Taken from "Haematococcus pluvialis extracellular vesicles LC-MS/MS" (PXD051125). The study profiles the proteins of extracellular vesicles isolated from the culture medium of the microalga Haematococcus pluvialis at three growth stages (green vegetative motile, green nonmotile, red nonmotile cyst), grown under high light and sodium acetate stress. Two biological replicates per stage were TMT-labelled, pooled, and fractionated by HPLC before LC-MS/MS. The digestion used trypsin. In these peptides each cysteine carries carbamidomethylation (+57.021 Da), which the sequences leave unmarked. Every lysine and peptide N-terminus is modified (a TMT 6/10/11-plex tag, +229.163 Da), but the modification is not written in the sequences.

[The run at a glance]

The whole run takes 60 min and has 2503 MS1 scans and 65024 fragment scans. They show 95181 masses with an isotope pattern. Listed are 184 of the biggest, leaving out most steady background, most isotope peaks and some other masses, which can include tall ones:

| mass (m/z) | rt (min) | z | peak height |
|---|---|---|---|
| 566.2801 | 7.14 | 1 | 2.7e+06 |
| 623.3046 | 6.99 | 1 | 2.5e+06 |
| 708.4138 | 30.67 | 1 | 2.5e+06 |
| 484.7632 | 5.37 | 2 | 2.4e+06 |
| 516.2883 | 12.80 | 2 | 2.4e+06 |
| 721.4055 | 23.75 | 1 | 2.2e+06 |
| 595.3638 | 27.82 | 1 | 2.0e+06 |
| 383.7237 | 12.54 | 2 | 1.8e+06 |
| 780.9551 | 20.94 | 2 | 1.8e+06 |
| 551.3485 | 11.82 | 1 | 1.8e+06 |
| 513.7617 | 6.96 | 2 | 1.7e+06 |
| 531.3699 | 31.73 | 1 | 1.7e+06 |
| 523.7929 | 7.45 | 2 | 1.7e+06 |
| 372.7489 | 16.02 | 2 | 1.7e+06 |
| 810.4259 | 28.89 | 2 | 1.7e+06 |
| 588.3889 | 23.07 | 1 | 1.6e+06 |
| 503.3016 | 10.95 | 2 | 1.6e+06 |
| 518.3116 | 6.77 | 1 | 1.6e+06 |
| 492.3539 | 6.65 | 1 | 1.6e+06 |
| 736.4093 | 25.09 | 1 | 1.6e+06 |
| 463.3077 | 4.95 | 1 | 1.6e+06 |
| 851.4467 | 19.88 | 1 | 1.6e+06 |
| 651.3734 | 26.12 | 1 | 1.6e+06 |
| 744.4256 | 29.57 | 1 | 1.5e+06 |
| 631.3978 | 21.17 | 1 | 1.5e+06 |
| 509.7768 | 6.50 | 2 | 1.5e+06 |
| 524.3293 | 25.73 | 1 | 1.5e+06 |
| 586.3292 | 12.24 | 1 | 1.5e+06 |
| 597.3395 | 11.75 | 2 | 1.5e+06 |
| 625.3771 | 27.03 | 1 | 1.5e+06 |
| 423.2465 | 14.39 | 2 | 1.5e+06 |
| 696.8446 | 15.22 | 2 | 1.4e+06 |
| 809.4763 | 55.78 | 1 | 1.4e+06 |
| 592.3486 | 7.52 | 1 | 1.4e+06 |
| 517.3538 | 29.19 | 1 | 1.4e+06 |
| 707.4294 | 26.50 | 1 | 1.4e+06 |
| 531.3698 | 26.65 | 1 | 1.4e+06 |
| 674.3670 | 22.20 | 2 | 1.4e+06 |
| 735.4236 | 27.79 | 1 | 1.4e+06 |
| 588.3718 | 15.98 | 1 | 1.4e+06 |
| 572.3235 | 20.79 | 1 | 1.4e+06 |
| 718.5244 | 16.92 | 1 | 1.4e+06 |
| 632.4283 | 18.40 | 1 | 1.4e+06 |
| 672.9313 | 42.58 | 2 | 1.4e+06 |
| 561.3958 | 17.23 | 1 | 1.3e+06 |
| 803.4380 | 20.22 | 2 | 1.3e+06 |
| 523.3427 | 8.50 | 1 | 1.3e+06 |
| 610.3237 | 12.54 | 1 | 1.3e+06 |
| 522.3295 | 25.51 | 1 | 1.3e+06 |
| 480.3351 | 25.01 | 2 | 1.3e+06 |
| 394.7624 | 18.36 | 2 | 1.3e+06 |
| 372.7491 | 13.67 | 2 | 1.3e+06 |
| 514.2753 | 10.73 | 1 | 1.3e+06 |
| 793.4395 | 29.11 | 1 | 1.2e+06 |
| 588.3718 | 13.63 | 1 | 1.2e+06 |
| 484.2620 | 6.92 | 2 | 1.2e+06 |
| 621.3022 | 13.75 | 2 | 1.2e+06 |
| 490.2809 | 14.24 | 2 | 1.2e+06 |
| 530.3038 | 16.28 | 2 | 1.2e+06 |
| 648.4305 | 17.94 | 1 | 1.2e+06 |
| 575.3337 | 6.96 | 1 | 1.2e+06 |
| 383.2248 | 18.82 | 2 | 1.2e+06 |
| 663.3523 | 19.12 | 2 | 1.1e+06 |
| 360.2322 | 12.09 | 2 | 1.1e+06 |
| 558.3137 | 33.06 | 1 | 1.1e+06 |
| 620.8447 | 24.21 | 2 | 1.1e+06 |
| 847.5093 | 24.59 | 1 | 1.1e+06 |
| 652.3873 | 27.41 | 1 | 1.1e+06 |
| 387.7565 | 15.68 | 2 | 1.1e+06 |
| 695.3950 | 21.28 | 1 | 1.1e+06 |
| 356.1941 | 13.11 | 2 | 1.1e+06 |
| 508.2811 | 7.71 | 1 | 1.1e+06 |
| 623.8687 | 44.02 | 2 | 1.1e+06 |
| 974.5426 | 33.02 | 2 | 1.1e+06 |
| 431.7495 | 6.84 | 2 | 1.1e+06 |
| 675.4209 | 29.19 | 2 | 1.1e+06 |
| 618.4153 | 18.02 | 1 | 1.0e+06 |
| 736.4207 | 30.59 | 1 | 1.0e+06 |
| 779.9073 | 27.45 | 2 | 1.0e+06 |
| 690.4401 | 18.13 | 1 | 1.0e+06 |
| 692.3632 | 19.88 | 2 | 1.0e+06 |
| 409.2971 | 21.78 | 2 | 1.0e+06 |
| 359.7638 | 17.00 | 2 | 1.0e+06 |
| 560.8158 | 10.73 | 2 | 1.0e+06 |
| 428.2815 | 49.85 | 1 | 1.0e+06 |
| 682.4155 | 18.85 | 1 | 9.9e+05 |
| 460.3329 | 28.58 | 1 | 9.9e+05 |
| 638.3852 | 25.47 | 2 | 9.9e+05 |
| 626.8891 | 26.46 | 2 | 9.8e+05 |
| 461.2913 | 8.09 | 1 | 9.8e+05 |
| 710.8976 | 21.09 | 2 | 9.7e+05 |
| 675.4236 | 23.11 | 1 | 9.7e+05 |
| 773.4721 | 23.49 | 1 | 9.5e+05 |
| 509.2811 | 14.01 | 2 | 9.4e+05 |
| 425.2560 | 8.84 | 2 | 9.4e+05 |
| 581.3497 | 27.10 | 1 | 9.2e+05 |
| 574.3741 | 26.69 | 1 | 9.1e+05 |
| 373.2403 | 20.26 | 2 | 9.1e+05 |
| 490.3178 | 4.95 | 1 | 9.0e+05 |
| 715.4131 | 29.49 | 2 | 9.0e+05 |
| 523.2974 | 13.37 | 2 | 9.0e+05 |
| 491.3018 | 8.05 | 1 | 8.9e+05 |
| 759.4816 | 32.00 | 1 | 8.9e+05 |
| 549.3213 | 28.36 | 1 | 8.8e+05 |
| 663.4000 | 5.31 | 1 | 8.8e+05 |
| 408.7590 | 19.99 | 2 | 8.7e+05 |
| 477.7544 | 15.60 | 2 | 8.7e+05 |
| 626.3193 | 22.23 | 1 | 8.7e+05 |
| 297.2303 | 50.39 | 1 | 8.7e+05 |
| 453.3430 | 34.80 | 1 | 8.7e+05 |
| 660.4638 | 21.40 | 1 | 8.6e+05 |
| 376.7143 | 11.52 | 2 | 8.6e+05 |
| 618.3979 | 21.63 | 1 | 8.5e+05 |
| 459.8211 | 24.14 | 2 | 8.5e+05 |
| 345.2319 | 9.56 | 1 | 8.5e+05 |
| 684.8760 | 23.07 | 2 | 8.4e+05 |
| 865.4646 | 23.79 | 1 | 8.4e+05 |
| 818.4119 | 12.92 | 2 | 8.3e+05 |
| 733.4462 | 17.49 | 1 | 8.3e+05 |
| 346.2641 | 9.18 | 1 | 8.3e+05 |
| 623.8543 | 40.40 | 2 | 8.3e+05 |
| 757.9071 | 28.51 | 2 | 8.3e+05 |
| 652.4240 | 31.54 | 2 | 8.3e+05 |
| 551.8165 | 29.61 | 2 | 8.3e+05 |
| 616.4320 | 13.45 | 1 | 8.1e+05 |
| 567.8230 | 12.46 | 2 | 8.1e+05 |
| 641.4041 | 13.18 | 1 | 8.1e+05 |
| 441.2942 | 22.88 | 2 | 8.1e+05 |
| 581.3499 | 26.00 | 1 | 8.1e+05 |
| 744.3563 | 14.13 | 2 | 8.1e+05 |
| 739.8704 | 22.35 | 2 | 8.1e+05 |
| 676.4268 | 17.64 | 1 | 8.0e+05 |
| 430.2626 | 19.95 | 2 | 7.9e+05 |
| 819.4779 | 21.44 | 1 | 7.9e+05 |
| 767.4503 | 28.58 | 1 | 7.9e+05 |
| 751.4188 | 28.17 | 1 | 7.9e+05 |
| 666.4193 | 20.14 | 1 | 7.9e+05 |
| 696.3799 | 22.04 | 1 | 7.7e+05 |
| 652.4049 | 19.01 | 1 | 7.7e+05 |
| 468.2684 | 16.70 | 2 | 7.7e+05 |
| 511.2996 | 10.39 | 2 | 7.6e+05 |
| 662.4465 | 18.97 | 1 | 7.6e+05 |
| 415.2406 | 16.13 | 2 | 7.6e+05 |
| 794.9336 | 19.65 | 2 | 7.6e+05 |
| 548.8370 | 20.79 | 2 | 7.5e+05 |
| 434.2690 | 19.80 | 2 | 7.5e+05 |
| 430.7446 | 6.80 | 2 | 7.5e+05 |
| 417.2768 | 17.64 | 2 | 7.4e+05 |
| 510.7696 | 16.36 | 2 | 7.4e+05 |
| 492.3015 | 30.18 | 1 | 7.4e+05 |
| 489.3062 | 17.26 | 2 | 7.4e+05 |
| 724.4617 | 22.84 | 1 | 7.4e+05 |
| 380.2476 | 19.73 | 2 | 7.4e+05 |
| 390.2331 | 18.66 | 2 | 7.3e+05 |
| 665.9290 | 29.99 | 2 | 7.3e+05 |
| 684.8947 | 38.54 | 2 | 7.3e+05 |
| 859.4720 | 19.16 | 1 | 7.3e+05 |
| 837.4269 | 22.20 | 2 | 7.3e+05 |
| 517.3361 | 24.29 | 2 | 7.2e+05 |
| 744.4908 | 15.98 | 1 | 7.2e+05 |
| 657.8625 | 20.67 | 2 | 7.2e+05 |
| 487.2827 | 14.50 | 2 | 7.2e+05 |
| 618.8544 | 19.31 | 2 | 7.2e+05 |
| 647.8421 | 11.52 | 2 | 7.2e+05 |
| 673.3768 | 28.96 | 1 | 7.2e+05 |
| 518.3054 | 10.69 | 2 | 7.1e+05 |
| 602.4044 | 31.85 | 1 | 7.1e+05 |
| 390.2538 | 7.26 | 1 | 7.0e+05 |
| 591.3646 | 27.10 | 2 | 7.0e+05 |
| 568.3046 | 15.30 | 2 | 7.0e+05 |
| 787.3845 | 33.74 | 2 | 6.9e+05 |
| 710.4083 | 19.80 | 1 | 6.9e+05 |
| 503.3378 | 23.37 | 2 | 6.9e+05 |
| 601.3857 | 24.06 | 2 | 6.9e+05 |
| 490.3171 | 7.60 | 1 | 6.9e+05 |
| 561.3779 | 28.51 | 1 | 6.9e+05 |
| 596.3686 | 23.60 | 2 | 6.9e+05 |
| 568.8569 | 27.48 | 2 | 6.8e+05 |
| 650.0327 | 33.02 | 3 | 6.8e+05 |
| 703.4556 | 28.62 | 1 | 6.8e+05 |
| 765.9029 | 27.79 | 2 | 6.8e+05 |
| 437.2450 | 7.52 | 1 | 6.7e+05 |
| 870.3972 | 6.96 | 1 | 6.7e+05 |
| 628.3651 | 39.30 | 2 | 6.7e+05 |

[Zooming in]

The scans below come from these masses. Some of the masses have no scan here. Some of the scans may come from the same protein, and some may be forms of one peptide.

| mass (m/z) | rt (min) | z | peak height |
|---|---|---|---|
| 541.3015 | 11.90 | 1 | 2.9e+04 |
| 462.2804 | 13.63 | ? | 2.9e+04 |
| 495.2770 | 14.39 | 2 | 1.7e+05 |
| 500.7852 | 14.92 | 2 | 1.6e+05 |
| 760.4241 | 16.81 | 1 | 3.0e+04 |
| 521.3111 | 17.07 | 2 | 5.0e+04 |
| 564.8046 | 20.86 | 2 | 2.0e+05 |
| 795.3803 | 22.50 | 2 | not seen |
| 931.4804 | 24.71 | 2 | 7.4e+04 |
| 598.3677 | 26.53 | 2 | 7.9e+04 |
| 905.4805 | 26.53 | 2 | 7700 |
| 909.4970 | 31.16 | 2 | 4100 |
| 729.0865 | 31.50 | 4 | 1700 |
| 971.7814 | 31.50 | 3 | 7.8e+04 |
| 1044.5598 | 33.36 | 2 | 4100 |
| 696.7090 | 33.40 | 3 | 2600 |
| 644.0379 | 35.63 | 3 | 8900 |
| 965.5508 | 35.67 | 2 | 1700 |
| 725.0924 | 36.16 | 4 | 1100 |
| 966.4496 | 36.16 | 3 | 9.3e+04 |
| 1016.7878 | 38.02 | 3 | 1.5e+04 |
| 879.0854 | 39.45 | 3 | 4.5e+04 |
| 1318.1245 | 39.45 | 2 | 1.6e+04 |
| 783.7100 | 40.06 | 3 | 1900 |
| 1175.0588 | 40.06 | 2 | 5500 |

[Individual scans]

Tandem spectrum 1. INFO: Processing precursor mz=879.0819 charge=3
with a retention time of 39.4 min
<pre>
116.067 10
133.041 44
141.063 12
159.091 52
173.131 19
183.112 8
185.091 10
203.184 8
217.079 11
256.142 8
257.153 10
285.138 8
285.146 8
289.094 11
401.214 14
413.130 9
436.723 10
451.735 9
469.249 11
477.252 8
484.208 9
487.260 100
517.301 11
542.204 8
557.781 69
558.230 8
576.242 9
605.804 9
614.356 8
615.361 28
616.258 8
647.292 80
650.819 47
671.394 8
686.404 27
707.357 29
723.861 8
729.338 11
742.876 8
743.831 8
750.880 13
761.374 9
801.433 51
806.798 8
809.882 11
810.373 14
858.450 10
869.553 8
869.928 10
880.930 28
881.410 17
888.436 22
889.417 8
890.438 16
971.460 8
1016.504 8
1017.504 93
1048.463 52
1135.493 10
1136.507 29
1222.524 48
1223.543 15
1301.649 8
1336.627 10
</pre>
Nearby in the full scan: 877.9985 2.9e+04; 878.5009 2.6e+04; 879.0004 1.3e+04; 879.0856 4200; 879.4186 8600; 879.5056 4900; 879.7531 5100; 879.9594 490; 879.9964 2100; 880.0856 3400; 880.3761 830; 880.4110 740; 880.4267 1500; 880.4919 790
Top hit: ATNVADTDPWLSSCQLCPAGSR
Assignment confidence: 90%
Peak labels: [(487.26, "y5"), (647.29, "y6"), (888.44, "y8"), (1048.46, "y9"), (1135.49, "y10"), (1222.52, "y11"), (809.88, "y14++"), (615.36, "b4"), (686.40, "b5"), (801.43, "b6"), (1017.50, "b8"), (469.25, "y5-H2O"), (217.08, "internal DT"), (289.09, "internal CQ"), (133.04, "Imm-C(cam)"), (159.09, "Imm-W")]

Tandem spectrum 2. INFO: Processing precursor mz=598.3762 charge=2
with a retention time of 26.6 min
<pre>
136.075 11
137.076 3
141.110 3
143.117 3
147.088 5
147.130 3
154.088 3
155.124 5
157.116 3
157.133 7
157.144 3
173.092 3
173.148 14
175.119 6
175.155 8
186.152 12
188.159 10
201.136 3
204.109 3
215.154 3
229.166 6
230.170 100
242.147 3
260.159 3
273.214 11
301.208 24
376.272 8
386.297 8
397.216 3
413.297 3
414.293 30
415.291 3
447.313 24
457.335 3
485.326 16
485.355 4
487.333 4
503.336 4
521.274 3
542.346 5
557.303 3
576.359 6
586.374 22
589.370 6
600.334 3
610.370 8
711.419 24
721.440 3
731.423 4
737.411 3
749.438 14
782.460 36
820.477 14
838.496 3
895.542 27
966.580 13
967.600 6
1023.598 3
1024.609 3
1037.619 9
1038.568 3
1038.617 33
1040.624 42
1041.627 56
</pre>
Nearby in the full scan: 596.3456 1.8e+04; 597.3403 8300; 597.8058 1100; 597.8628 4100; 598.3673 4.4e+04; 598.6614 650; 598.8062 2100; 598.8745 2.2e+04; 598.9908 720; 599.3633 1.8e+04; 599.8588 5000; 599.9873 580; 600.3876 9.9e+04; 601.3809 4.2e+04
Top hit: ALATYAK
Assignment confidence: 90%
Peak labels: [(376.27, "y1"), (447.31, "y2"), (610.37, "y3"), (711.42, "y4"), (782.46, "y5"), (895.54, "y6"), (301.21, "b1"), (414.29, "b2"), (485.33, "b3"), (586.37, "b4"), (749.44, "b5"), (820.48, "b6"), (731.42, "b5-H2O"), (273.21, "a1"), (386.30, "a2"), (457.34, "a3"), (721.44, "a5"), (589.37, "precursor-H2O++"), (173.09, "internal AT"), (136.08, "Imm-Y"), (230.17, "cleaved tag"), (137.08, "Imm-Y isotope")]

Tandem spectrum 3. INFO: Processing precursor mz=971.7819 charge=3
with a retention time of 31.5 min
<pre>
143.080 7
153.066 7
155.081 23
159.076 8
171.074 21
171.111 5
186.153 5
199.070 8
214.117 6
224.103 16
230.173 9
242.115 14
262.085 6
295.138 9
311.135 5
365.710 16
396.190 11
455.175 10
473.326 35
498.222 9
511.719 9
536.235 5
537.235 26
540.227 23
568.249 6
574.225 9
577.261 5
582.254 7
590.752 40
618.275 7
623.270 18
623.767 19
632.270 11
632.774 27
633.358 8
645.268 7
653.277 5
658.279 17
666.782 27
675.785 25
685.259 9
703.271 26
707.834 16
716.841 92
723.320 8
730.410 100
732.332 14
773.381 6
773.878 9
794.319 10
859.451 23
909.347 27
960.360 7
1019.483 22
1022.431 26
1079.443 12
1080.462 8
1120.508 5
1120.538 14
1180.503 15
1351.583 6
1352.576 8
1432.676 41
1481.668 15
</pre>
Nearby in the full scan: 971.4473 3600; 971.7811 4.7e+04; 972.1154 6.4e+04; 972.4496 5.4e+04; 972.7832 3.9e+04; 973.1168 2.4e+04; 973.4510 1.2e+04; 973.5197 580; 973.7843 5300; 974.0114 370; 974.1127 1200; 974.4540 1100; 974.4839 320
Top hit: CM(ox)PCDIGTTSLPGSATCEPCPK
Assignment confidence: 99%
Peak labels: [(473.33, "y2"), (633.36, "y3"), (730.41, "y4"), (365.71, "y4++"), (859.45, "y5"), (1019.48, "y6"), (1120.54, "y7"), (1432.68, "y11"), (716.84, "y11++"), (773.38, "y12++"), (537.24, "b2"), (794.32, "b4"), (909.35, "b5"), (1022.43, "b6"), (1079.44, "b7"), (1180.50, "b8"), (1481.67, "b11"), (707.83, "y11-H2O++"), (155.08, "internal PG"), (159.08, "internal GT"), (171.11, "internal IG"), (224.10, "internal PGS-H2O"), (242.12, "internal PGS"), (262.09, "internal TC"), (574.23, "internal PGSATC"), (773.88, "y12++ isotope")]

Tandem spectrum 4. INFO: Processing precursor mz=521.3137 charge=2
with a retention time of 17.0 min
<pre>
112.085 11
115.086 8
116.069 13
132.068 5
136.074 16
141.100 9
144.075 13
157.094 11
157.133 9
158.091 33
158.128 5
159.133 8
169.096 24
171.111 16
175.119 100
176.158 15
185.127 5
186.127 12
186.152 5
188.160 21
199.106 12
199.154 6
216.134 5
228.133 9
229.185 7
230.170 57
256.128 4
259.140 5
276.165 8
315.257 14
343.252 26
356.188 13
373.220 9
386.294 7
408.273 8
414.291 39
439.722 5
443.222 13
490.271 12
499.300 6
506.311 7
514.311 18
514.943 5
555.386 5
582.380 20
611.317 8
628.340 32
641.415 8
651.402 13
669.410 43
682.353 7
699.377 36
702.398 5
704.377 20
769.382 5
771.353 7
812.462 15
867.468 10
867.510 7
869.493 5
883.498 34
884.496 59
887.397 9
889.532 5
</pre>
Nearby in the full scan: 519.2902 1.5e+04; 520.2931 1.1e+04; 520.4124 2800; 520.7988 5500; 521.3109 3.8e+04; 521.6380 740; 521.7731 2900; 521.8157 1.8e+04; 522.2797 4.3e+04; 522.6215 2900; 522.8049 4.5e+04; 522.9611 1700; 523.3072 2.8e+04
Top hit: LAPASPTR
Assignment confidence: 85%
Peak labels: [(175.12, "y1"), (276.17, "y2"), (373.22, "y3"), (628.34, "y6"), (699.38, "y7"), (343.25, "b1"), (414.29, "b2"), (582.38, "b4"), (669.41, "b5"), (867.51, "b7"), (158.09, "y1-NH3"), (259.14, "y2-NH3"), (356.19, "y3-NH3"), (443.22, "y4-NH3"), (611.32, "y6-NH3"), (682.35, "y7-NH3"), (651.40, "b5-H2O"), (315.26, "a1"), (386.29, "a2"), (641.42, "a5"), (141.10, "internal AP-CO"), (169.10, "internal AP"), (171.11, "internal PT-CO"), (199.11, "internal PT"), (256.13, "internal PAS"), (112.09, "Imm-R-NH3"), (230.17, "cleaved tag")]

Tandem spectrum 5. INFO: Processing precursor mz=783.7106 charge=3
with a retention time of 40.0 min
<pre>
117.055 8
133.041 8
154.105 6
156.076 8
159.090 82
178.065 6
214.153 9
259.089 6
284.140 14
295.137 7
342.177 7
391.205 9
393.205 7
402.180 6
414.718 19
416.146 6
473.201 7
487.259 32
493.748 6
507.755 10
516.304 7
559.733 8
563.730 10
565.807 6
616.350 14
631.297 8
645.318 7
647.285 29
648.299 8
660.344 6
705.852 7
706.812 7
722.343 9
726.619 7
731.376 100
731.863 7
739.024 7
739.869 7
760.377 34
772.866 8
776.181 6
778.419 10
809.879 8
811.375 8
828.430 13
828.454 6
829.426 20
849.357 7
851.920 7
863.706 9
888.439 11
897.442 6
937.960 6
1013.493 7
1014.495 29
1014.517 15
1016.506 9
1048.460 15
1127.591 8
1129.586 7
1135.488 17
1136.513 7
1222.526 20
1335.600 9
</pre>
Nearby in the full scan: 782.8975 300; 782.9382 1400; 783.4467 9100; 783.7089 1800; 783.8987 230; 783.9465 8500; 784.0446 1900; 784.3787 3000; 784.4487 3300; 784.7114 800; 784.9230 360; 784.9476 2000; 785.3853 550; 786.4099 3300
Relative to scan 1, this peptide measures about 286.11 Da lighter. The peaks in common include that scan's y5, y6, y8, y9, y10, y11 and y14++. Shifted by that mass: that scan's b8 to 731.38 (b5 here).
Top hit: VADTDPWLSSCQLCPAGSR
Assignment confidence: 99%
Peak labels: [(487.26, "y5"), (647.29, "y6"), (760.38, "y7"), (888.44, "y8"), (1048.46, "y9"), (1135.49, "y10"), (1222.53, "y11"), (1335.60, "y12"), (809.88, "y14++"), (616.35, "b4"), (731.38, "b5"), (828.43, "b6"), (1014.52, "b7"), (1127.59, "b8"), (559.73, "y10-NH3++"), (284.14, "internal PW"), (402.18, "internal CQL"), (133.04, "Imm-C(cam)"), (159.09, "Imm-W")]

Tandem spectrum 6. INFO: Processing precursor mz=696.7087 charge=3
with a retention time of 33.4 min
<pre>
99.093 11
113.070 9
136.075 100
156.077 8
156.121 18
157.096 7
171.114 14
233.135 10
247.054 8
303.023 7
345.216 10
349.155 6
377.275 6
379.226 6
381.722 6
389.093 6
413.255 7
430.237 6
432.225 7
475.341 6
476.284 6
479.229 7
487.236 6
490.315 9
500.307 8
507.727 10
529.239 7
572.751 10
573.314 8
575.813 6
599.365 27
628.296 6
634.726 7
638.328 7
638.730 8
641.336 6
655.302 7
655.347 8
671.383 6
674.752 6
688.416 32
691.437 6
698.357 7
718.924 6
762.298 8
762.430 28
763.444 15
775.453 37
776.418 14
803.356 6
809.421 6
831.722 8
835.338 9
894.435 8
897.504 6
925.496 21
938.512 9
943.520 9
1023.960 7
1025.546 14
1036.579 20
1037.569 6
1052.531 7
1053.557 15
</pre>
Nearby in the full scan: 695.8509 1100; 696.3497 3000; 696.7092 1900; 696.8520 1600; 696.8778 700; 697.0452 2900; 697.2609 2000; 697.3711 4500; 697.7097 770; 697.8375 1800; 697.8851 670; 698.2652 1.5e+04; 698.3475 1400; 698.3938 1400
Top hit: VGNVYYQPYSPTNK
Assignment confidence: 99%
Peak labels: [(490.32, "y2"), (688.42, "y4"), (775.45, "y5"), (938.51, "y6"), (500.31, "b3"), (599.37, "b4"), (762.43, "b5"), (925.50, "b6"), (1053.56, "b7"), (671.38, "y4-NH3"), (379.23, "y5-H2O++"), (573.31, "y8-H2O++"), (655.35, "y9-NH3++"), (897.50, "a6"), (136.08, "Imm-Y")]

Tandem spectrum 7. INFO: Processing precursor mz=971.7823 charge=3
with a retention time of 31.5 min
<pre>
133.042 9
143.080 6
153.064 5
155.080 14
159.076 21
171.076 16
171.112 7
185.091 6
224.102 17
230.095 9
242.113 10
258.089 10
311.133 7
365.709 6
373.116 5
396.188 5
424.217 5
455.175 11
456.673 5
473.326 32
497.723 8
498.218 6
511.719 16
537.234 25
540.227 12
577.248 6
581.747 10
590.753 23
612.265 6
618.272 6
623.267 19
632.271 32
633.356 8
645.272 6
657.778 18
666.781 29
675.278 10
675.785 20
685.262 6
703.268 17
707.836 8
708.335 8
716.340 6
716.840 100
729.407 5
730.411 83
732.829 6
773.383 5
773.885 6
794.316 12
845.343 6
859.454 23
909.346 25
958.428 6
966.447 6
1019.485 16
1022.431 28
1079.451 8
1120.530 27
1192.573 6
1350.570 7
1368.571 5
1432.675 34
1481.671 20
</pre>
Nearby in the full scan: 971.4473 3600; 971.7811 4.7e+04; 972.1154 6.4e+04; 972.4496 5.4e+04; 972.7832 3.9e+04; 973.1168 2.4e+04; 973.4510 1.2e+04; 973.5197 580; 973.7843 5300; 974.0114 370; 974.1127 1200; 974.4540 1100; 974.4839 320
The same precursor as scan 3 and at about the same time. The peaks in common include scan 3's y4, y4++, y5, y6, y7, y11, y11++ and y12++.
Top hit: CM(ox)PCDIGTTSLPGSATCEPCPK
Assignment confidence: 99%
Peak labels: [(473.33, "y2"), (633.36, "y3"), (730.41, "y4"), (365.71, "y4++"), (859.45, "y5"), (1019.49, "y6"), (1120.53, "y7"), (1432.68, "y11"), (716.84, "y11++"), (773.38, "y12++"), (537.23, "b2"), (794.32, "b4"), (909.35, "b5"), (1022.43, "b6"), (1079.45, "b7"), (1368.57, "b10"), (1481.67, "b11"), (707.84, "y11-H2O++"), (845.34, "b5-CH4SO"), (958.43, "b6-CH4SO"), (1350.57, "b10-H2O"), (155.08, "internal PG"), (159.08, "internal GT"), (171.11, "internal IG"), (224.10, "internal PGS-H2O"), (230.10, "internal PC-CO"), (242.11, "internal PGS"), (258.09, "internal PC"), (373.12, "internal PCD"), (133.04, "Imm-C(cam)"), (708.34, "y11-H2O++ isotope"), (773.89, "y12++ isotope")]

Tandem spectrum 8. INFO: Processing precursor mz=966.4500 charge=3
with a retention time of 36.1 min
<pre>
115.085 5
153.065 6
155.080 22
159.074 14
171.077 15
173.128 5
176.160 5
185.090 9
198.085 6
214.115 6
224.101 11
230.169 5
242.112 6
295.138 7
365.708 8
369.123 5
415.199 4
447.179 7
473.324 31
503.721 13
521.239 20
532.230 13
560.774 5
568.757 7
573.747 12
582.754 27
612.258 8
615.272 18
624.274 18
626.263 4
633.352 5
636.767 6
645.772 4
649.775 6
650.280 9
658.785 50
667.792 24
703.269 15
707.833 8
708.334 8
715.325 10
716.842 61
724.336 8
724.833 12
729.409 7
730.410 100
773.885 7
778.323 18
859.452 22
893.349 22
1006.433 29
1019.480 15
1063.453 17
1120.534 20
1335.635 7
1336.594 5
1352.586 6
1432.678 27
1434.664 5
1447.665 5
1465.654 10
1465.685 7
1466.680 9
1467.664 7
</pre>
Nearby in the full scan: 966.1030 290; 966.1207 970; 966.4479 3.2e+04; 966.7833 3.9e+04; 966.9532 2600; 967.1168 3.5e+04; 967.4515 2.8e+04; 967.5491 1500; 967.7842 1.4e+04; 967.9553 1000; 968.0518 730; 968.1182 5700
Relative to scan 3, the neutral mass is about 16.00 Da lighter. Recurring here: scan 3's y3, y4, y4++, y5, y6, y7, y11 and y11++. Shifted by that mass: that scan's b2 to 521.24, b4 to 778.32, b5 to 893.35, b6 to 1006.43, b7 to 1063.45.
Top hit: CMPCDIGTTSLPGSATCEPCPK
Assignment confidence: 99%
Peak labels: [(473.32, "y2"), (633.35, "y3"), (730.41, "y4"), (365.71, "y4++"), (859.45, "y5"), (1019.48, "y6"), (1120.53, "y7"), (560.77, "y7++"), (1335.64, "y10"), (1432.68, "y11"), (716.84, "y11++"), (521.24, "b2"), (778.32, "b4"), (893.35, "b5"), (1006.43, "b6"), (1063.45, "b7"), (1352.59, "b10"), (1465.65, "b11"), (707.83, "y11-H2O++"), (708.33, "y11-NH3++"), (1447.67, "b11-H2O"), (155.08, "internal PG"), (224.10, "internal PGS-H2O"), (242.11, "internal PGS"), (230.17, "cleaved tag")]

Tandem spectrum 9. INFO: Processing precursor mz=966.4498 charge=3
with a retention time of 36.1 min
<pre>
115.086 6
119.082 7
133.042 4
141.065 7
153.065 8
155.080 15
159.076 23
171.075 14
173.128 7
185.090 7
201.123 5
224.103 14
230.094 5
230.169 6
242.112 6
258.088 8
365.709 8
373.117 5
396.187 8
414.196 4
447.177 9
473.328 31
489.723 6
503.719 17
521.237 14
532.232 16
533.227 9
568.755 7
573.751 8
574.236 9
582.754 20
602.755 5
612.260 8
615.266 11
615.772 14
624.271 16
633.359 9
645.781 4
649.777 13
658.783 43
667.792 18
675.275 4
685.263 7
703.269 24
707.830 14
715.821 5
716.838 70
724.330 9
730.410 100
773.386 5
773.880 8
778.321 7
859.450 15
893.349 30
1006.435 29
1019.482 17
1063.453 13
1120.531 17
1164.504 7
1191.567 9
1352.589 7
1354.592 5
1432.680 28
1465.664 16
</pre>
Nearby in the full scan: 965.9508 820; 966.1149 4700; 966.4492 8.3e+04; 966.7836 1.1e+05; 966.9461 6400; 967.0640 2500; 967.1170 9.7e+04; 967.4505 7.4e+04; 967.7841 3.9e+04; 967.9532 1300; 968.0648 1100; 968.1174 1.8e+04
Same precursor as scan 8 and at about the same time. The peaks in common include scan 8's y3, y4, y4++, y5, y6, y7, y11 and y11++.
Top hit: CMPCDIGTTSLPGSATCEPCPK
Assignment confidence: 99%
Peak labels: [(473.33, "y2"), (633.36, "y3"), (730.41, "y4"), (365.71, "y4++"), (859.45, "y5"), (1019.48, "y6"), (1120.53, "y7"), (1191.57, "y8"), (1432.68, "y11"), (716.84, "y11++"), (773.39, "y12++"), (521.24, "b2"), (778.32, "b4"), (893.35, "b5"), (1006.44, "b6"), (1063.45, "b7"), (1164.50, "b8"), (1352.59, "b10"), (1465.66, "b11"), (707.83, "y11-H2O++"), (141.07, "internal GT-H2O"), (155.08, "internal PG"), (159.08, "internal GT"), (173.13, "internal SL-CO"), (201.12, "internal SL"), (224.10, "internal PGS-H2O"), (230.09, "internal PC-CO"), (242.11, "internal PGS"), (258.09, "internal PC"), (373.12, "internal PCD"), (414.20, "internal PGSAT"), (133.04, "Imm-C(cam)"), (230.17, "cleaved tag")]

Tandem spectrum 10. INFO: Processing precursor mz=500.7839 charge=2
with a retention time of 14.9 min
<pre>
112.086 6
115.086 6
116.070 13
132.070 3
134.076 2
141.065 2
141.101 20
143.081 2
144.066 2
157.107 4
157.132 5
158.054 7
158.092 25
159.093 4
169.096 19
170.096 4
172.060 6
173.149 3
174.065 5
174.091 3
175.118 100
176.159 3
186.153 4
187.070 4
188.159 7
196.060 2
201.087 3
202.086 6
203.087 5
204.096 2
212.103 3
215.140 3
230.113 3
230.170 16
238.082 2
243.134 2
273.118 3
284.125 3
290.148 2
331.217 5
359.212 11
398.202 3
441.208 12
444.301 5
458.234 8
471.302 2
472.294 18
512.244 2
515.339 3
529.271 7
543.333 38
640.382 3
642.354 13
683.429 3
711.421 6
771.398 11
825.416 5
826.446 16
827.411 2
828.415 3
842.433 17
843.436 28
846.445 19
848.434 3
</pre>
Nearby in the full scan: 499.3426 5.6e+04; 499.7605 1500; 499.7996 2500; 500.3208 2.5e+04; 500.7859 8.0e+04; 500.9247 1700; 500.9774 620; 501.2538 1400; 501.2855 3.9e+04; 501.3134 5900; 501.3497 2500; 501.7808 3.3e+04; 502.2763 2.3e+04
Top hit: ELAPADR
Assignment confidence: 99%
Peak labels: [(175.12, "y1"), (290.15, "y2"), (458.23, "y4"), (529.27, "y5"), (642.35, "y6"), (359.21, "b1"), (472.29, "b2"), (543.33, "b3"), (640.38, "b4"), (711.42, "b5"), (826.45, "b6"), (157.11, "y1-H2O"), (158.09, "y1-NH3"), (273.12, "y2-NH3"), (441.21, "y4-NH3"), (512.24, "y5-NH3"), (331.22, "a1"), (444.30, "a2"), (515.34, "a3"), (683.43, "a5"), (141.10, "internal AP-CO"), (169.10, "internal AP"), (187.07, "internal AD"), (284.13, "internal PAD"), (112.09, "Imm-R-NH3"), (230.17, "cleaved tag")]

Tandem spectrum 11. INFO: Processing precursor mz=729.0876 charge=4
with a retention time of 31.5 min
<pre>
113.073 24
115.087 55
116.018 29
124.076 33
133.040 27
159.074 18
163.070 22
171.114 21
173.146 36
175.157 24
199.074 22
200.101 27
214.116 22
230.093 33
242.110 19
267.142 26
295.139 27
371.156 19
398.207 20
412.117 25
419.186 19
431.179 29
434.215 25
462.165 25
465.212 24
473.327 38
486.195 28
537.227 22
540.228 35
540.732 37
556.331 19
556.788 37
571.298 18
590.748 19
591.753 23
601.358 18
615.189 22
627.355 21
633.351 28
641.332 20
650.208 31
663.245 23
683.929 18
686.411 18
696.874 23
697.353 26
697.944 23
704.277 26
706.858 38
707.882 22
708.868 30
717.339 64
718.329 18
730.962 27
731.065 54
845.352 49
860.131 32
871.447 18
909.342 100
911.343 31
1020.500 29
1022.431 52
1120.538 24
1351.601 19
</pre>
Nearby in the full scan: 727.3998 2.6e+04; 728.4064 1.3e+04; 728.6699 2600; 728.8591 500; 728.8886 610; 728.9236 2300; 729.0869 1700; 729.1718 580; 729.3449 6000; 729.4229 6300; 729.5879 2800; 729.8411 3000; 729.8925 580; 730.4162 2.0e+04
The same neutral mass as scan 3, at another charge and at about the same time. Shared peaks include scan 3's b2, b5, b6, y2, y3 and y7.
Top hit: CM(ox)PCDIGTTSLPGSATCEPCPK
Assignment confidence: 85%
Peak labels: [(473.33, "y2"), (633.35, "y3"), (1120.54, "y7"), (537.23, "b2"), (909.34, "b5"), (1022.43, "b6")]

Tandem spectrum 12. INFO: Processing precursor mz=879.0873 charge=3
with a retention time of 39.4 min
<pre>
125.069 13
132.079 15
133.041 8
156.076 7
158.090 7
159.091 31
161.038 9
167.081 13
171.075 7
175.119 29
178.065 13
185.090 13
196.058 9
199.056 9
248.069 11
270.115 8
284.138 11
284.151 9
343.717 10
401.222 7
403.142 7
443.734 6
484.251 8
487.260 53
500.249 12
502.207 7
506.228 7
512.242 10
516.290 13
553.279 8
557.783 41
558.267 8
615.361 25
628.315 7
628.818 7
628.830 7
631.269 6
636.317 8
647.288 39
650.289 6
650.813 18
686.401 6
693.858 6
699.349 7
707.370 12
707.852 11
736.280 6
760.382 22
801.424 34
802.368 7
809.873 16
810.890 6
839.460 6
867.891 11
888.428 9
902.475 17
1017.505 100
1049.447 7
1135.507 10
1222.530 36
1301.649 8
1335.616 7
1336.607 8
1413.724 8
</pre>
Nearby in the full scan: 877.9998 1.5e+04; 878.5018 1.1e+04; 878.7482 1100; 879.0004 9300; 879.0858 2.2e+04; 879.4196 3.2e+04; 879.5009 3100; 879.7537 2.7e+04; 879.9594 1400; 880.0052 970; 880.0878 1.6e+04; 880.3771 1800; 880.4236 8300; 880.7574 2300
Same precursor as scan 1 and at about the same time. The peaks in common include scan 1's b6, b8, y5, y6, y8, y10, y11 and y14++.
Top hit: ATNVADTDPWLSSCQLCPAGSR
Assignment confidence: 99%
Peak labels: [(175.12, "y1"), (487.26, "y5"), (647.29, "y6"), (760.38, "y7"), (888.43, "y8"), (1135.51, "y10"), (1222.53, "y11"), (1335.62, "y12"), (809.87, "y14++"), (516.29, "b3"), (615.36, "b4"), (686.40, "b5"), (801.42, "b6"), (902.48, "b7"), (1017.51, "b8"), (1413.72, "b11"), (158.09, "y1-NH3"), (248.07, "internal SC"), (284.14, "internal PW"), (403.14, "internal ADTD"), (484.25, "internal PWLS"), (133.04, "Imm-C(cam)"), (159.09, "Imm-W")]

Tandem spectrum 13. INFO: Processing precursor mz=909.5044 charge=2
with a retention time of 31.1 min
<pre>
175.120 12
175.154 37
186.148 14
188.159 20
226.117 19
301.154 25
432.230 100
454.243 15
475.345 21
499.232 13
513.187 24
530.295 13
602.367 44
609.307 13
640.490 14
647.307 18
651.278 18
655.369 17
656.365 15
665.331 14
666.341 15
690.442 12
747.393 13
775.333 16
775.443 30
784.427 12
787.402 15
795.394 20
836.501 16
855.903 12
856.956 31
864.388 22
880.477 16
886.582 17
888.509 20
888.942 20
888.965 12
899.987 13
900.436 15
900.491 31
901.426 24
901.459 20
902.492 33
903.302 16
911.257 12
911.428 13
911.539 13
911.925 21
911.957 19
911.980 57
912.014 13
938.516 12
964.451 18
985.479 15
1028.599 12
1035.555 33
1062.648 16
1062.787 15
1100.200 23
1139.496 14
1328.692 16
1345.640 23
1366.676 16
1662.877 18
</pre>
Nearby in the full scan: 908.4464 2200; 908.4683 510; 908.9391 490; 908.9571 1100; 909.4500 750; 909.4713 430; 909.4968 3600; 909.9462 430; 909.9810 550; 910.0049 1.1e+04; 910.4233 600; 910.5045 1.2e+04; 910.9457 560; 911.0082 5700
Top hit: unknown

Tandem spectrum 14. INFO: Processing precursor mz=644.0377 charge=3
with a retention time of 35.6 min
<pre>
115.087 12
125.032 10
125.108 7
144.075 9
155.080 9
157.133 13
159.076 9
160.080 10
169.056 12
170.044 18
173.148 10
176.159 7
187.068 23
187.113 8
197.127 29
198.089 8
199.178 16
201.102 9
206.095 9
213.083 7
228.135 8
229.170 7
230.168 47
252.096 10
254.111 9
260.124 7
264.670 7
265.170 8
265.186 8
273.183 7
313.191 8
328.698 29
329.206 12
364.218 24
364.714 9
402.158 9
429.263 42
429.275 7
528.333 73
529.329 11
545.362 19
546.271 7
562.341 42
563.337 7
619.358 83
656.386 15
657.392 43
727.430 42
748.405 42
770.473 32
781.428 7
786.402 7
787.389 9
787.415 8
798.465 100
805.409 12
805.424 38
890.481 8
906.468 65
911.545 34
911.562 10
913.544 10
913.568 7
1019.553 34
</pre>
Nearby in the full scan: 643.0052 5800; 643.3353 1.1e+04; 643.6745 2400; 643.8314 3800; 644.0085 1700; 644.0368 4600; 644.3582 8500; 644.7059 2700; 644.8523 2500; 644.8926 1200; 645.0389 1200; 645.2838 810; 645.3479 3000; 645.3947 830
Top hit: GAAVQAAILTGEGGEK
Assignment confidence: 99%
Peak labels: [(562.34, "y3"), (619.36, "y4"), (748.41, "y5"), (805.42, "y6"), (906.47, "y7"), (1019.55, "y8"), (429.26, "b3"), (528.33, "b4"), (656.39, "b5"), (727.43, "b6"), (798.47, "b7"), (911.55, "b8"), (787.42, "y6-H2O"), (781.43, "b7-NH3"), (770.47, "a7"), (159.08, "internal TG"), (228.14, "internal VQ"), (230.17, "cleaved tag")]

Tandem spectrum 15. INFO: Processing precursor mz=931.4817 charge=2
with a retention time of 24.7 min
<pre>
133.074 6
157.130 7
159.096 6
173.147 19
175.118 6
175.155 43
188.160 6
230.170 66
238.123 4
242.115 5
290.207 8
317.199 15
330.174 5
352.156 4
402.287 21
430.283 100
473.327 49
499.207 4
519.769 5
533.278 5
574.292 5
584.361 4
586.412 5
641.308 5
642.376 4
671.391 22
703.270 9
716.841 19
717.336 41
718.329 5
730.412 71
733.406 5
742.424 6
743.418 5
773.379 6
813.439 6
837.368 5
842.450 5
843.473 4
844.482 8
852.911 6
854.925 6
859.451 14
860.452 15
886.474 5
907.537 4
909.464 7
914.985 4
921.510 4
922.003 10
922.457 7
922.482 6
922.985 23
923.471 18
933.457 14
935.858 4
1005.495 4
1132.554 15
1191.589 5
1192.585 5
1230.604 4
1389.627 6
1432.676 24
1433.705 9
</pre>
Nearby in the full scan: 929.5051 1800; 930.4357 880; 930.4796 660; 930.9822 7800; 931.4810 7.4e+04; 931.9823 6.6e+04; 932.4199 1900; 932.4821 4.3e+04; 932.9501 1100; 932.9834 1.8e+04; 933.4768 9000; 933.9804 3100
Compared with scan 9, the neutral mass is about 1035.38 Da lighter. Recurring here: that scan's y2, y4, y5, y11, y11++ and y12++. Moved by the same mass: that scan's b11 to 430.28 (b2 here).
Top hit: SLPGSATCEPCPK
Assignment confidence: 99%
Peak labels: [(473.33, "y2"), (730.41, "y4"), (859.45, "y5"), (1432.68, "y11"), (716.84, "y11++"), (773.38, "y12++"), (317.20, "b1"), (430.28, "b2"), (584.36, "b4"), (671.39, "b5"), (742.42, "b6"), (843.47, "b7"), (1132.55, "b9"), (1389.63, "b11"), (402.29, "a2"), (922.48, "precursor-H2O++"), (242.12, "internal PGS"), (230.17, "cleaved tag"), (860.45, "y5 isotope")]

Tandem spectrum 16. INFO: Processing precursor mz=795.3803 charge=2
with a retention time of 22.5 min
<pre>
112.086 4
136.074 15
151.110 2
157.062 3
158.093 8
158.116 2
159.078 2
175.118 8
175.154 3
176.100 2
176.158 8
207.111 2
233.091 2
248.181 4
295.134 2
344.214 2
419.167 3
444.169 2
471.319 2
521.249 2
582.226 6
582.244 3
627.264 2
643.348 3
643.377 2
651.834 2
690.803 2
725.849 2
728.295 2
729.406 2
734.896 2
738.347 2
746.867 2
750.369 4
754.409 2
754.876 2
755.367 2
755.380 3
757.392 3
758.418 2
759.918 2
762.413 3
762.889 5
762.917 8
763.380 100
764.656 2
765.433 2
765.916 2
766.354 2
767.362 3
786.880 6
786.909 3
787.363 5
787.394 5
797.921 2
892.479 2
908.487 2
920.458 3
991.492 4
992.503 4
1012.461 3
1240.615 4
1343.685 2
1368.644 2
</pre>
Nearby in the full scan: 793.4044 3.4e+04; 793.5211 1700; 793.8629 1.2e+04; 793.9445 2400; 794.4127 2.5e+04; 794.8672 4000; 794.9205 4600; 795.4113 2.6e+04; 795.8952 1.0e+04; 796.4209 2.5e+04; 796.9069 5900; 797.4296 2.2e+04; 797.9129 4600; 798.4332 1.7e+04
Top hit: NGLENYAYNM(ox)R
Assignment confidence: 99%
Peak labels: [(175.12, "y1"), (344.21, "b1"), (643.35, "b4"), (757.39, "b5"), (920.46, "b6"), (991.49, "b7"), (158.09, "y1-NH3"), (419.17, "y3-NH3"), (582.23, "y4-NH3"), (729.41, "a5"), (763.38, "precursor-CH4SO++"), (786.88, "precursor-NH3++"), (112.09, "Imm-R-NH3"), (136.07, "Imm-Y"), (992.50, "b7 isotope")]

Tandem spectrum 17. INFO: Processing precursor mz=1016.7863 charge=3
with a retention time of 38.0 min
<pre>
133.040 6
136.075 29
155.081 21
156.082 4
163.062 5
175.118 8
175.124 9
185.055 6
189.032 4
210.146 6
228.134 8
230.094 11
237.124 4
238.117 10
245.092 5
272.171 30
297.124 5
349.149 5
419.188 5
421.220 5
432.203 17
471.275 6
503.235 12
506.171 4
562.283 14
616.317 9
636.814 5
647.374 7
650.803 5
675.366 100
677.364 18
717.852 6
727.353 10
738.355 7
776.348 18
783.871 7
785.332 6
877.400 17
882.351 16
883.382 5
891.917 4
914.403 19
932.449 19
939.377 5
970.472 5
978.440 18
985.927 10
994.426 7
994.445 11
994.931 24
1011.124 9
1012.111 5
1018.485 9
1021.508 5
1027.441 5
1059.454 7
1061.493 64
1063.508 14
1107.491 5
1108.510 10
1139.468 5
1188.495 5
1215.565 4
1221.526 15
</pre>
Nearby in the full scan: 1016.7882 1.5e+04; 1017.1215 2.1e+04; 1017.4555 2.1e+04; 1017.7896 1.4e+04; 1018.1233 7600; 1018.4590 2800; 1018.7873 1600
Top hit: TACIPCEPGTYSNFDGATTCLACPR
Assignment confidence: 99%
Peak labels: [(175.12, "y1"), (272.17, "y2"), (432.20, "y3"), (503.24, "y4"), (616.32, "y5"), (776.35, "y6"), (877.40, "y7"), (978.44, "y8"), (1221.53, "y11"), (785.33, "y14++"), (994.45, "y18++"), (562.28, "b3"), (675.37, "b4"), (932.45, "b6"), (1061.49, "b7"), (1215.57, "b9"), (985.93, "y18-NH3++"), (647.37, "a4"), (1011.12, "precursor-NH3+++"), (155.08, "internal PG"), (349.15, "internal SNF"), (419.19, "internal PGTY"), (136.08, "Imm-Y")]

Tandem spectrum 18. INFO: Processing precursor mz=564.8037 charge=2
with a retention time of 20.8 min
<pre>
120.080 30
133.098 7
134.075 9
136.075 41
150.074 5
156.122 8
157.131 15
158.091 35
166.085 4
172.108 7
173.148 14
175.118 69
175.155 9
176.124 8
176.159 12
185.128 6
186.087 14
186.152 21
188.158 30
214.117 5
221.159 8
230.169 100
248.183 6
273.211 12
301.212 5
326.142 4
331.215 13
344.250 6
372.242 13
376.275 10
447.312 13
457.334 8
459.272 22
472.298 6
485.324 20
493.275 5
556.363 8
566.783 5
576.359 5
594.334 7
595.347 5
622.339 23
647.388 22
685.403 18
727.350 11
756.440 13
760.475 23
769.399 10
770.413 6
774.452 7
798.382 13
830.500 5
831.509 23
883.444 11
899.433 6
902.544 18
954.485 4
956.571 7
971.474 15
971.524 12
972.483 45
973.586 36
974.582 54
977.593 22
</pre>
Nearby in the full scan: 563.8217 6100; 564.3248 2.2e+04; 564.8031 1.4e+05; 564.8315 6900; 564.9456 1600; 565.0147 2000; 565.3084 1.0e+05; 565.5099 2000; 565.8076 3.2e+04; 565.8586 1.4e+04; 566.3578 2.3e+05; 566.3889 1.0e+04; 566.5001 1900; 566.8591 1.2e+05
Top hit: TAGYFNAR
Assignment confidence: 99%
Peak labels: [(175.12, "y1"), (727.35, "y6"), (798.38, "y7"), (331.22, "b1"), (459.27, "b3"), (622.34, "b4"), (769.40, "b5"), (883.44, "b6"), (954.49, "b7"), (158.09, "y1-NH3"), (120.08, "Imm-F"), (136.08, "Imm-Y"), (230.17, "cleaved tag")]

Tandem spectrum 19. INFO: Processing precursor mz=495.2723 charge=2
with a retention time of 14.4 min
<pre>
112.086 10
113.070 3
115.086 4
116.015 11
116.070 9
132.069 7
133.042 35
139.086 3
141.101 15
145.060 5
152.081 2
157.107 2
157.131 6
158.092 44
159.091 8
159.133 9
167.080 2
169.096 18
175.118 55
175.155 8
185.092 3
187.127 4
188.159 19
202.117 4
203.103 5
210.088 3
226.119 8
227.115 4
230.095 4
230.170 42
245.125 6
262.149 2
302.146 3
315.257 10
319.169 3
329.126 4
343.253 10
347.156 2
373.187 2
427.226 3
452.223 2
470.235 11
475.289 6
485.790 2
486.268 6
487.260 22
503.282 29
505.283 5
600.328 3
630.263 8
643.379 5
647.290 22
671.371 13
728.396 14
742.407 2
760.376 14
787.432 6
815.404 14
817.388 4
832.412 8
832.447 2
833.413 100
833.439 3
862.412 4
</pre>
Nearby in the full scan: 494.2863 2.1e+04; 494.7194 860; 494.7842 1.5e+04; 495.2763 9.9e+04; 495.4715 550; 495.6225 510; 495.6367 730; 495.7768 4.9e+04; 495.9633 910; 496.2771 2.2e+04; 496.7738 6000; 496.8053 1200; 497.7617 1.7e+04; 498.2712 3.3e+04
Against scan 12, the neutral mass is about 1645.71 Da lighter. Recurring here: that scan's y1, y5 and y6.
Top hit: LCPAGSR
Assignment confidence: 99%
Peak labels: [(175.12, "y1"), (262.15, "y2"), (319.17, "y3"), (487.26, "y5"), (647.29, "y6"), (343.25, "b1"), (503.28, "b2"), (600.33, "b3"), (671.37, "b4"), (728.40, "b5"), (157.11, "y1-H2O"), (158.09, "y1-NH3"), (245.13, "y2-NH3"), (302.15, "y3-NH3"), (470.24, "y5-NH3"), (630.26, "y6-NH3"), (315.26, "a1"), (475.29, "a2"), (643.38, "a4"), (486.27, "precursor-H2O++"), (226.12, "internal PAG"), (329.13, "internal CPA"), (112.09, "Imm-R-NH3"), (133.04, "Imm-C(cam)"), (230.17, "cleaved tag")]

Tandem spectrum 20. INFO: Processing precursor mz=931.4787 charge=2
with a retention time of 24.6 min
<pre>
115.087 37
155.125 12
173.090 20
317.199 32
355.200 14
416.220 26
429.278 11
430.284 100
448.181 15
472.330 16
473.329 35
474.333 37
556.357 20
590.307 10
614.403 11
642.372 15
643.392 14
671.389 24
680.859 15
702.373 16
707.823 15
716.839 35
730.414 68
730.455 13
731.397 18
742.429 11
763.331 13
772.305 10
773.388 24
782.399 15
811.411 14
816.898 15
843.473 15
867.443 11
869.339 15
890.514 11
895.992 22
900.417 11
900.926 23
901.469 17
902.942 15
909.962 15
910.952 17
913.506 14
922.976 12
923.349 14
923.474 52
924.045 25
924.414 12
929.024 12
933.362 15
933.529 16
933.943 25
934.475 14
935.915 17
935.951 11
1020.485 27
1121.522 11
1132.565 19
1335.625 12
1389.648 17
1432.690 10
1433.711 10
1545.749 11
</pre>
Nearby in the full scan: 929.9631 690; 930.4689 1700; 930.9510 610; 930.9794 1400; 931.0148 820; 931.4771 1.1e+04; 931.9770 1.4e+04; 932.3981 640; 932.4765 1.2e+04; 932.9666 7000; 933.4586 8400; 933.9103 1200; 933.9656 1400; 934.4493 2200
The same precursor as scan 15 and at about the same time. Recurring here: that scan's b7, b9, b11, y2, y4, y11, y11++ and y12++.
Top hit: SLPGSATCEPCPK
Assignment confidence: 99%
Peak labels: [(473.33, "y2"), (730.41, "y4"), (1335.63, "y10"), (1432.69, "y11"), (716.84, "y11++"), (1545.75, "y12"), (773.39, "y12++"), (317.20, "b1"), (430.28, "b2"), (671.39, "b5"), (742.43, "b6"), (843.47, "b7"), (1132.57, "b9"), (1389.65, "b11"), (707.82, "y11-H2O++"), (922.98, "precursor-NH3++"), (355.20, "internal LPGS")]

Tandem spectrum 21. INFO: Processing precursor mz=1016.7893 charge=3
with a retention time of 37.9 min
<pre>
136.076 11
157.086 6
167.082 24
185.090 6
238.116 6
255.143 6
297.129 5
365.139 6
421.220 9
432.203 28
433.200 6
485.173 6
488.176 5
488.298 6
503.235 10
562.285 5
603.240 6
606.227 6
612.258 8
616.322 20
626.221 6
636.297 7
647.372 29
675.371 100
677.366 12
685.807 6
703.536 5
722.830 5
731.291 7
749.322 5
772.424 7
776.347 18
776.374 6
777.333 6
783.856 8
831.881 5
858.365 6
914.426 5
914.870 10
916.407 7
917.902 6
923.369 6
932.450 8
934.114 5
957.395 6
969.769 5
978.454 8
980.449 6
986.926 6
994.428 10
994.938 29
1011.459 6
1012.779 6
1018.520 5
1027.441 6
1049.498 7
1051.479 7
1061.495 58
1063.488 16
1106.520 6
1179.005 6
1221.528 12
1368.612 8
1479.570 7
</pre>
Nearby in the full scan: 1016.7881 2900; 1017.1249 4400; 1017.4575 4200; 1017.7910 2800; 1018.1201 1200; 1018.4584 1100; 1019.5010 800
The same precursor as scan 17 and at about the same time. Shared peaks include scan 17's b7, y3, y4, y5, y6, y8, y11 and y18++.
Top hit: TACIPCEPGTYSNFDGATTCLACPR
Assignment confidence: 99%
Peak labels: [(432.20, "y3"), (503.24, "y4"), (616.32, "y5"), (776.35, "y6"), (978.45, "y8"), (1049.50, "y9"), (1106.52, "y10"), (1221.53, "y11"), (1368.61, "y12"), (994.43, "y18++"), (562.29, "b3"), (675.37, "b4"), (772.42, "b5"), (932.45, "b6"), (1061.50, "b7"), (255.14, "y2-NH3"), (858.37, "y15-NH3++"), (1179.01, "y21-NH3++"), (914.43, "b6-H2O"), (647.37, "a4"), (136.08, "Imm-Y")]

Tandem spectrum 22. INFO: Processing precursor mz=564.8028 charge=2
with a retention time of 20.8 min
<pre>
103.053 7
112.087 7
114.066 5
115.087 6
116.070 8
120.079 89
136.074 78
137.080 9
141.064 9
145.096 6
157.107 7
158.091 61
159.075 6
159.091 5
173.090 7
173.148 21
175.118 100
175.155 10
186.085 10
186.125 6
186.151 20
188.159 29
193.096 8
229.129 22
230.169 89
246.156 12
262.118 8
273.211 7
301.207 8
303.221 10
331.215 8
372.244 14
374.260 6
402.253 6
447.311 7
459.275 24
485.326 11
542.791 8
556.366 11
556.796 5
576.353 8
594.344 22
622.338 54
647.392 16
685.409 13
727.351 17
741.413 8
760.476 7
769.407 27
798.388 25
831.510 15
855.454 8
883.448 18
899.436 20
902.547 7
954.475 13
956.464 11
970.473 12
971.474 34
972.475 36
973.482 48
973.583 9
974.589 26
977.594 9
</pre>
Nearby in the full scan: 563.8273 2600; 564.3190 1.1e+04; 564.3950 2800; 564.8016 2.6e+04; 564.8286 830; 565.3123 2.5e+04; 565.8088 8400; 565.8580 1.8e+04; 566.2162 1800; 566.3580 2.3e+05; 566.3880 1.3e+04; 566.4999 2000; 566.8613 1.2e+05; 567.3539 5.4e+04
Same precursor as scan 18 and at about the same time. The peaks in common include that scan's b1, b3, b4, b5, b6, y1, y6 and y7.
Top hit: TAGYFNAR
Assignment confidence: 99%
Peak labels: [(175.12, "y1"), (246.16, "y2"), (727.35, "y6"), (798.39, "y7"), (331.22, "b1"), (402.25, "b2"), (459.28, "b3"), (622.34, "b4"), (769.41, "b5"), (883.45, "b6"), (157.11, "y1-H2O"), (158.09, "y1-NH3"), (229.13, "y2-NH3"), (303.22, "a1"), (374.26, "a2"), (594.34, "a4"), (741.41, "a5"), (855.45, "a6"), (186.09, "internal NA"), (262.12, "internal FN"), (112.09, "Imm-R-NH3"), (120.08, "Imm-F"), (136.07, "Imm-Y"), (230.17, "cleaved tag")]

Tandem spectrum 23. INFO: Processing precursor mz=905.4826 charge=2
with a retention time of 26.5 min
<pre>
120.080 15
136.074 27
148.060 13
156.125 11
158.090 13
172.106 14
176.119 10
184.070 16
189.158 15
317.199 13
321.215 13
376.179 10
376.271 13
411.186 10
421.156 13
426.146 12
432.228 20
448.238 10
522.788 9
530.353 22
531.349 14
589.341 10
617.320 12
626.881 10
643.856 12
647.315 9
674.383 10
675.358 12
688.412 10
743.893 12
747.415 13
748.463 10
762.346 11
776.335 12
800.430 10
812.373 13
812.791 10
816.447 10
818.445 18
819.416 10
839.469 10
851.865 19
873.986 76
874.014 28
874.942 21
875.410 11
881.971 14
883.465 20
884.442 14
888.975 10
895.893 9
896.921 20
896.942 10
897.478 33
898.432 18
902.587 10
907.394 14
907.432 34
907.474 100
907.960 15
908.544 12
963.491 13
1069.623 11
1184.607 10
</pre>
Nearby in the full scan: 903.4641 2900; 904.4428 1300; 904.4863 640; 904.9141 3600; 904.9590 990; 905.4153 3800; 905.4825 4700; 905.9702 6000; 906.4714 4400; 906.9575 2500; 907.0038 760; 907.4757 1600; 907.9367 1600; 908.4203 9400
Top hit: SN(deam)NTVYNVSAPGK
Assignment confidence: 40%
Peak labels: [(376.27, "y1"), (530.35, "y3"), (688.41, "y5"), (317.20, "b1"), (432.23, "b2"), (647.32, "b4"), (136.07, "Imm-Y")]

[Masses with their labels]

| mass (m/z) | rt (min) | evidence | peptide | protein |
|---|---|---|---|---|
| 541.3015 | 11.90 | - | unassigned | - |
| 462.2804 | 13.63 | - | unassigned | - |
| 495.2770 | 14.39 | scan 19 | LCPAGSR | Tyrosine-protein kinase ephrin type A/B receptor-like domain-containing protein (A0A699YP47) |
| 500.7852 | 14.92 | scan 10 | ELAPADR | petA |
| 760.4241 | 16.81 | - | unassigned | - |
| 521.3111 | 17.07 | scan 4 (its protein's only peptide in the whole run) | LAPASPTR | Uncharacterized protein (A0A699YY94) (rests on one peptide) |
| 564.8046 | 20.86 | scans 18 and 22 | TAGYFNAR | Tyrosine-protein kinase ephrin type A/B receptor-like domain-containing protein (A0A699YP47) |
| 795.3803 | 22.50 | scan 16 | NGLENYAYNM(ox)R | Heat shock protein 70 (H2DQ69) |
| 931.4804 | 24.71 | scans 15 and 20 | SLPGSATCEPCPK | Tyrosine-protein kinase ephrin type A/B receptor-like domain-containing protein (A0A699YP47) |
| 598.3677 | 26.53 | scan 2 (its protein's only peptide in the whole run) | ALATYAK | Uncharacterized protein (A0A699ZFA3) (rests on one peptide) |
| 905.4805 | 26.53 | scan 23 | SN(deam)NTVYNVSAPGK (only a guess) | petA, if the peptide is right |
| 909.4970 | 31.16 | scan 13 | unassigned | - |
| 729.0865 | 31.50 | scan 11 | CM(ox)PCDIGTTSLPGSATCEPCPK | Tyrosine-protein kinase ephrin type A/B receptor-like domain-containing protein (A0A699YP47) |
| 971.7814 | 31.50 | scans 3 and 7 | CM(ox)PCDIGTTSLPGSATCEPCPK | Tyrosine-protein kinase ephrin type A/B receptor-like domain-containing protein (A0A699YP47) |
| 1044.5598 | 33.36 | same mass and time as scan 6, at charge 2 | VGNVYYQPYSPTNK | petA |
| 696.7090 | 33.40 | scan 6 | VGNVYYQPYSPTNK | petA |
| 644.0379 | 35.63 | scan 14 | GAAVQAAILTGEGGEK | Heat shock protein 70 (H2DQ69) |
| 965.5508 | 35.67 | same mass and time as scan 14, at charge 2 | GAAVQAAILTGEGGEK | Heat shock protein 70 (H2DQ69) |
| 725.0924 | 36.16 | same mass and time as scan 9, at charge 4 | CMPCDIGTTSLPGSATCEPCPK | Tyrosine-protein kinase ephrin type A/B receptor-like domain-containing protein (A0A699YP47) |
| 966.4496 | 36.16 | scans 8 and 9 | CMPCDIGTTSLPGSATCEPCPK | Tyrosine-protein kinase ephrin type A/B receptor-like domain-containing protein (A0A699YP47) |
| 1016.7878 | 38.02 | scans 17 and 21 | TACIPCEPGTYSNFDGATTCLACPR | Tyrosine-protein kinase ephrin type A/B receptor-like domain-containing protein (A0A699YP47) |
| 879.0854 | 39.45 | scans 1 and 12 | ATNVADTDPWLSSCQLCPAGSR | Tyrosine-protein kinase ephrin type A/B receptor-like domain-containing protein (A0A699YP47) |
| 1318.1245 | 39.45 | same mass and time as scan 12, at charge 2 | ATNVADTDPWLSSCQLCPAGSR | Tyrosine-protein kinase ephrin type A/B receptor-like domain-containing protein (A0A699YP47) |
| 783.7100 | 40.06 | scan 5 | VADTDPWLSSCQLCPAGSR | Tyrosine-protein kinase ephrin type A/B receptor-like domain-containing protein (A0A699YP47) |
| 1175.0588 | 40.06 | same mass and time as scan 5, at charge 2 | VADTDPWLSSCQLCPAGSR | Tyrosine-protein kinase ephrin type A/B receptor-like domain-containing protein (A0A699YP47) |

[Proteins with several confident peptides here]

- Scans 1, 3, 5, 7, 8, 9, 11, 12, 15, 17, 18, 19, 20, 21 and 22: 7 peptides of Tyrosine-protein kinase ephrin type A/B receptor-like domain-containing protein (HaLaN_07471, A0A699YP47, Haematococcus lacustris). These scans cover residues 129-136, 350-371, 478-499 and 506-530 of its 608 residues.
- Scans 6 and 10: 2 peptides of Cytochrome f (petA, A0A0S2IDG2, Haematococcus lacustris). These scans cover residues 109-115 and 124-137 of its 313 residues. Scan 23 may belong here too.
- Scans 14 and 16: 2 peptides of Heat shock protein 70 (H2DQ69, Haematococcus lacustris). These scans cover residues 378-393 and 546-556 of its 650 residues.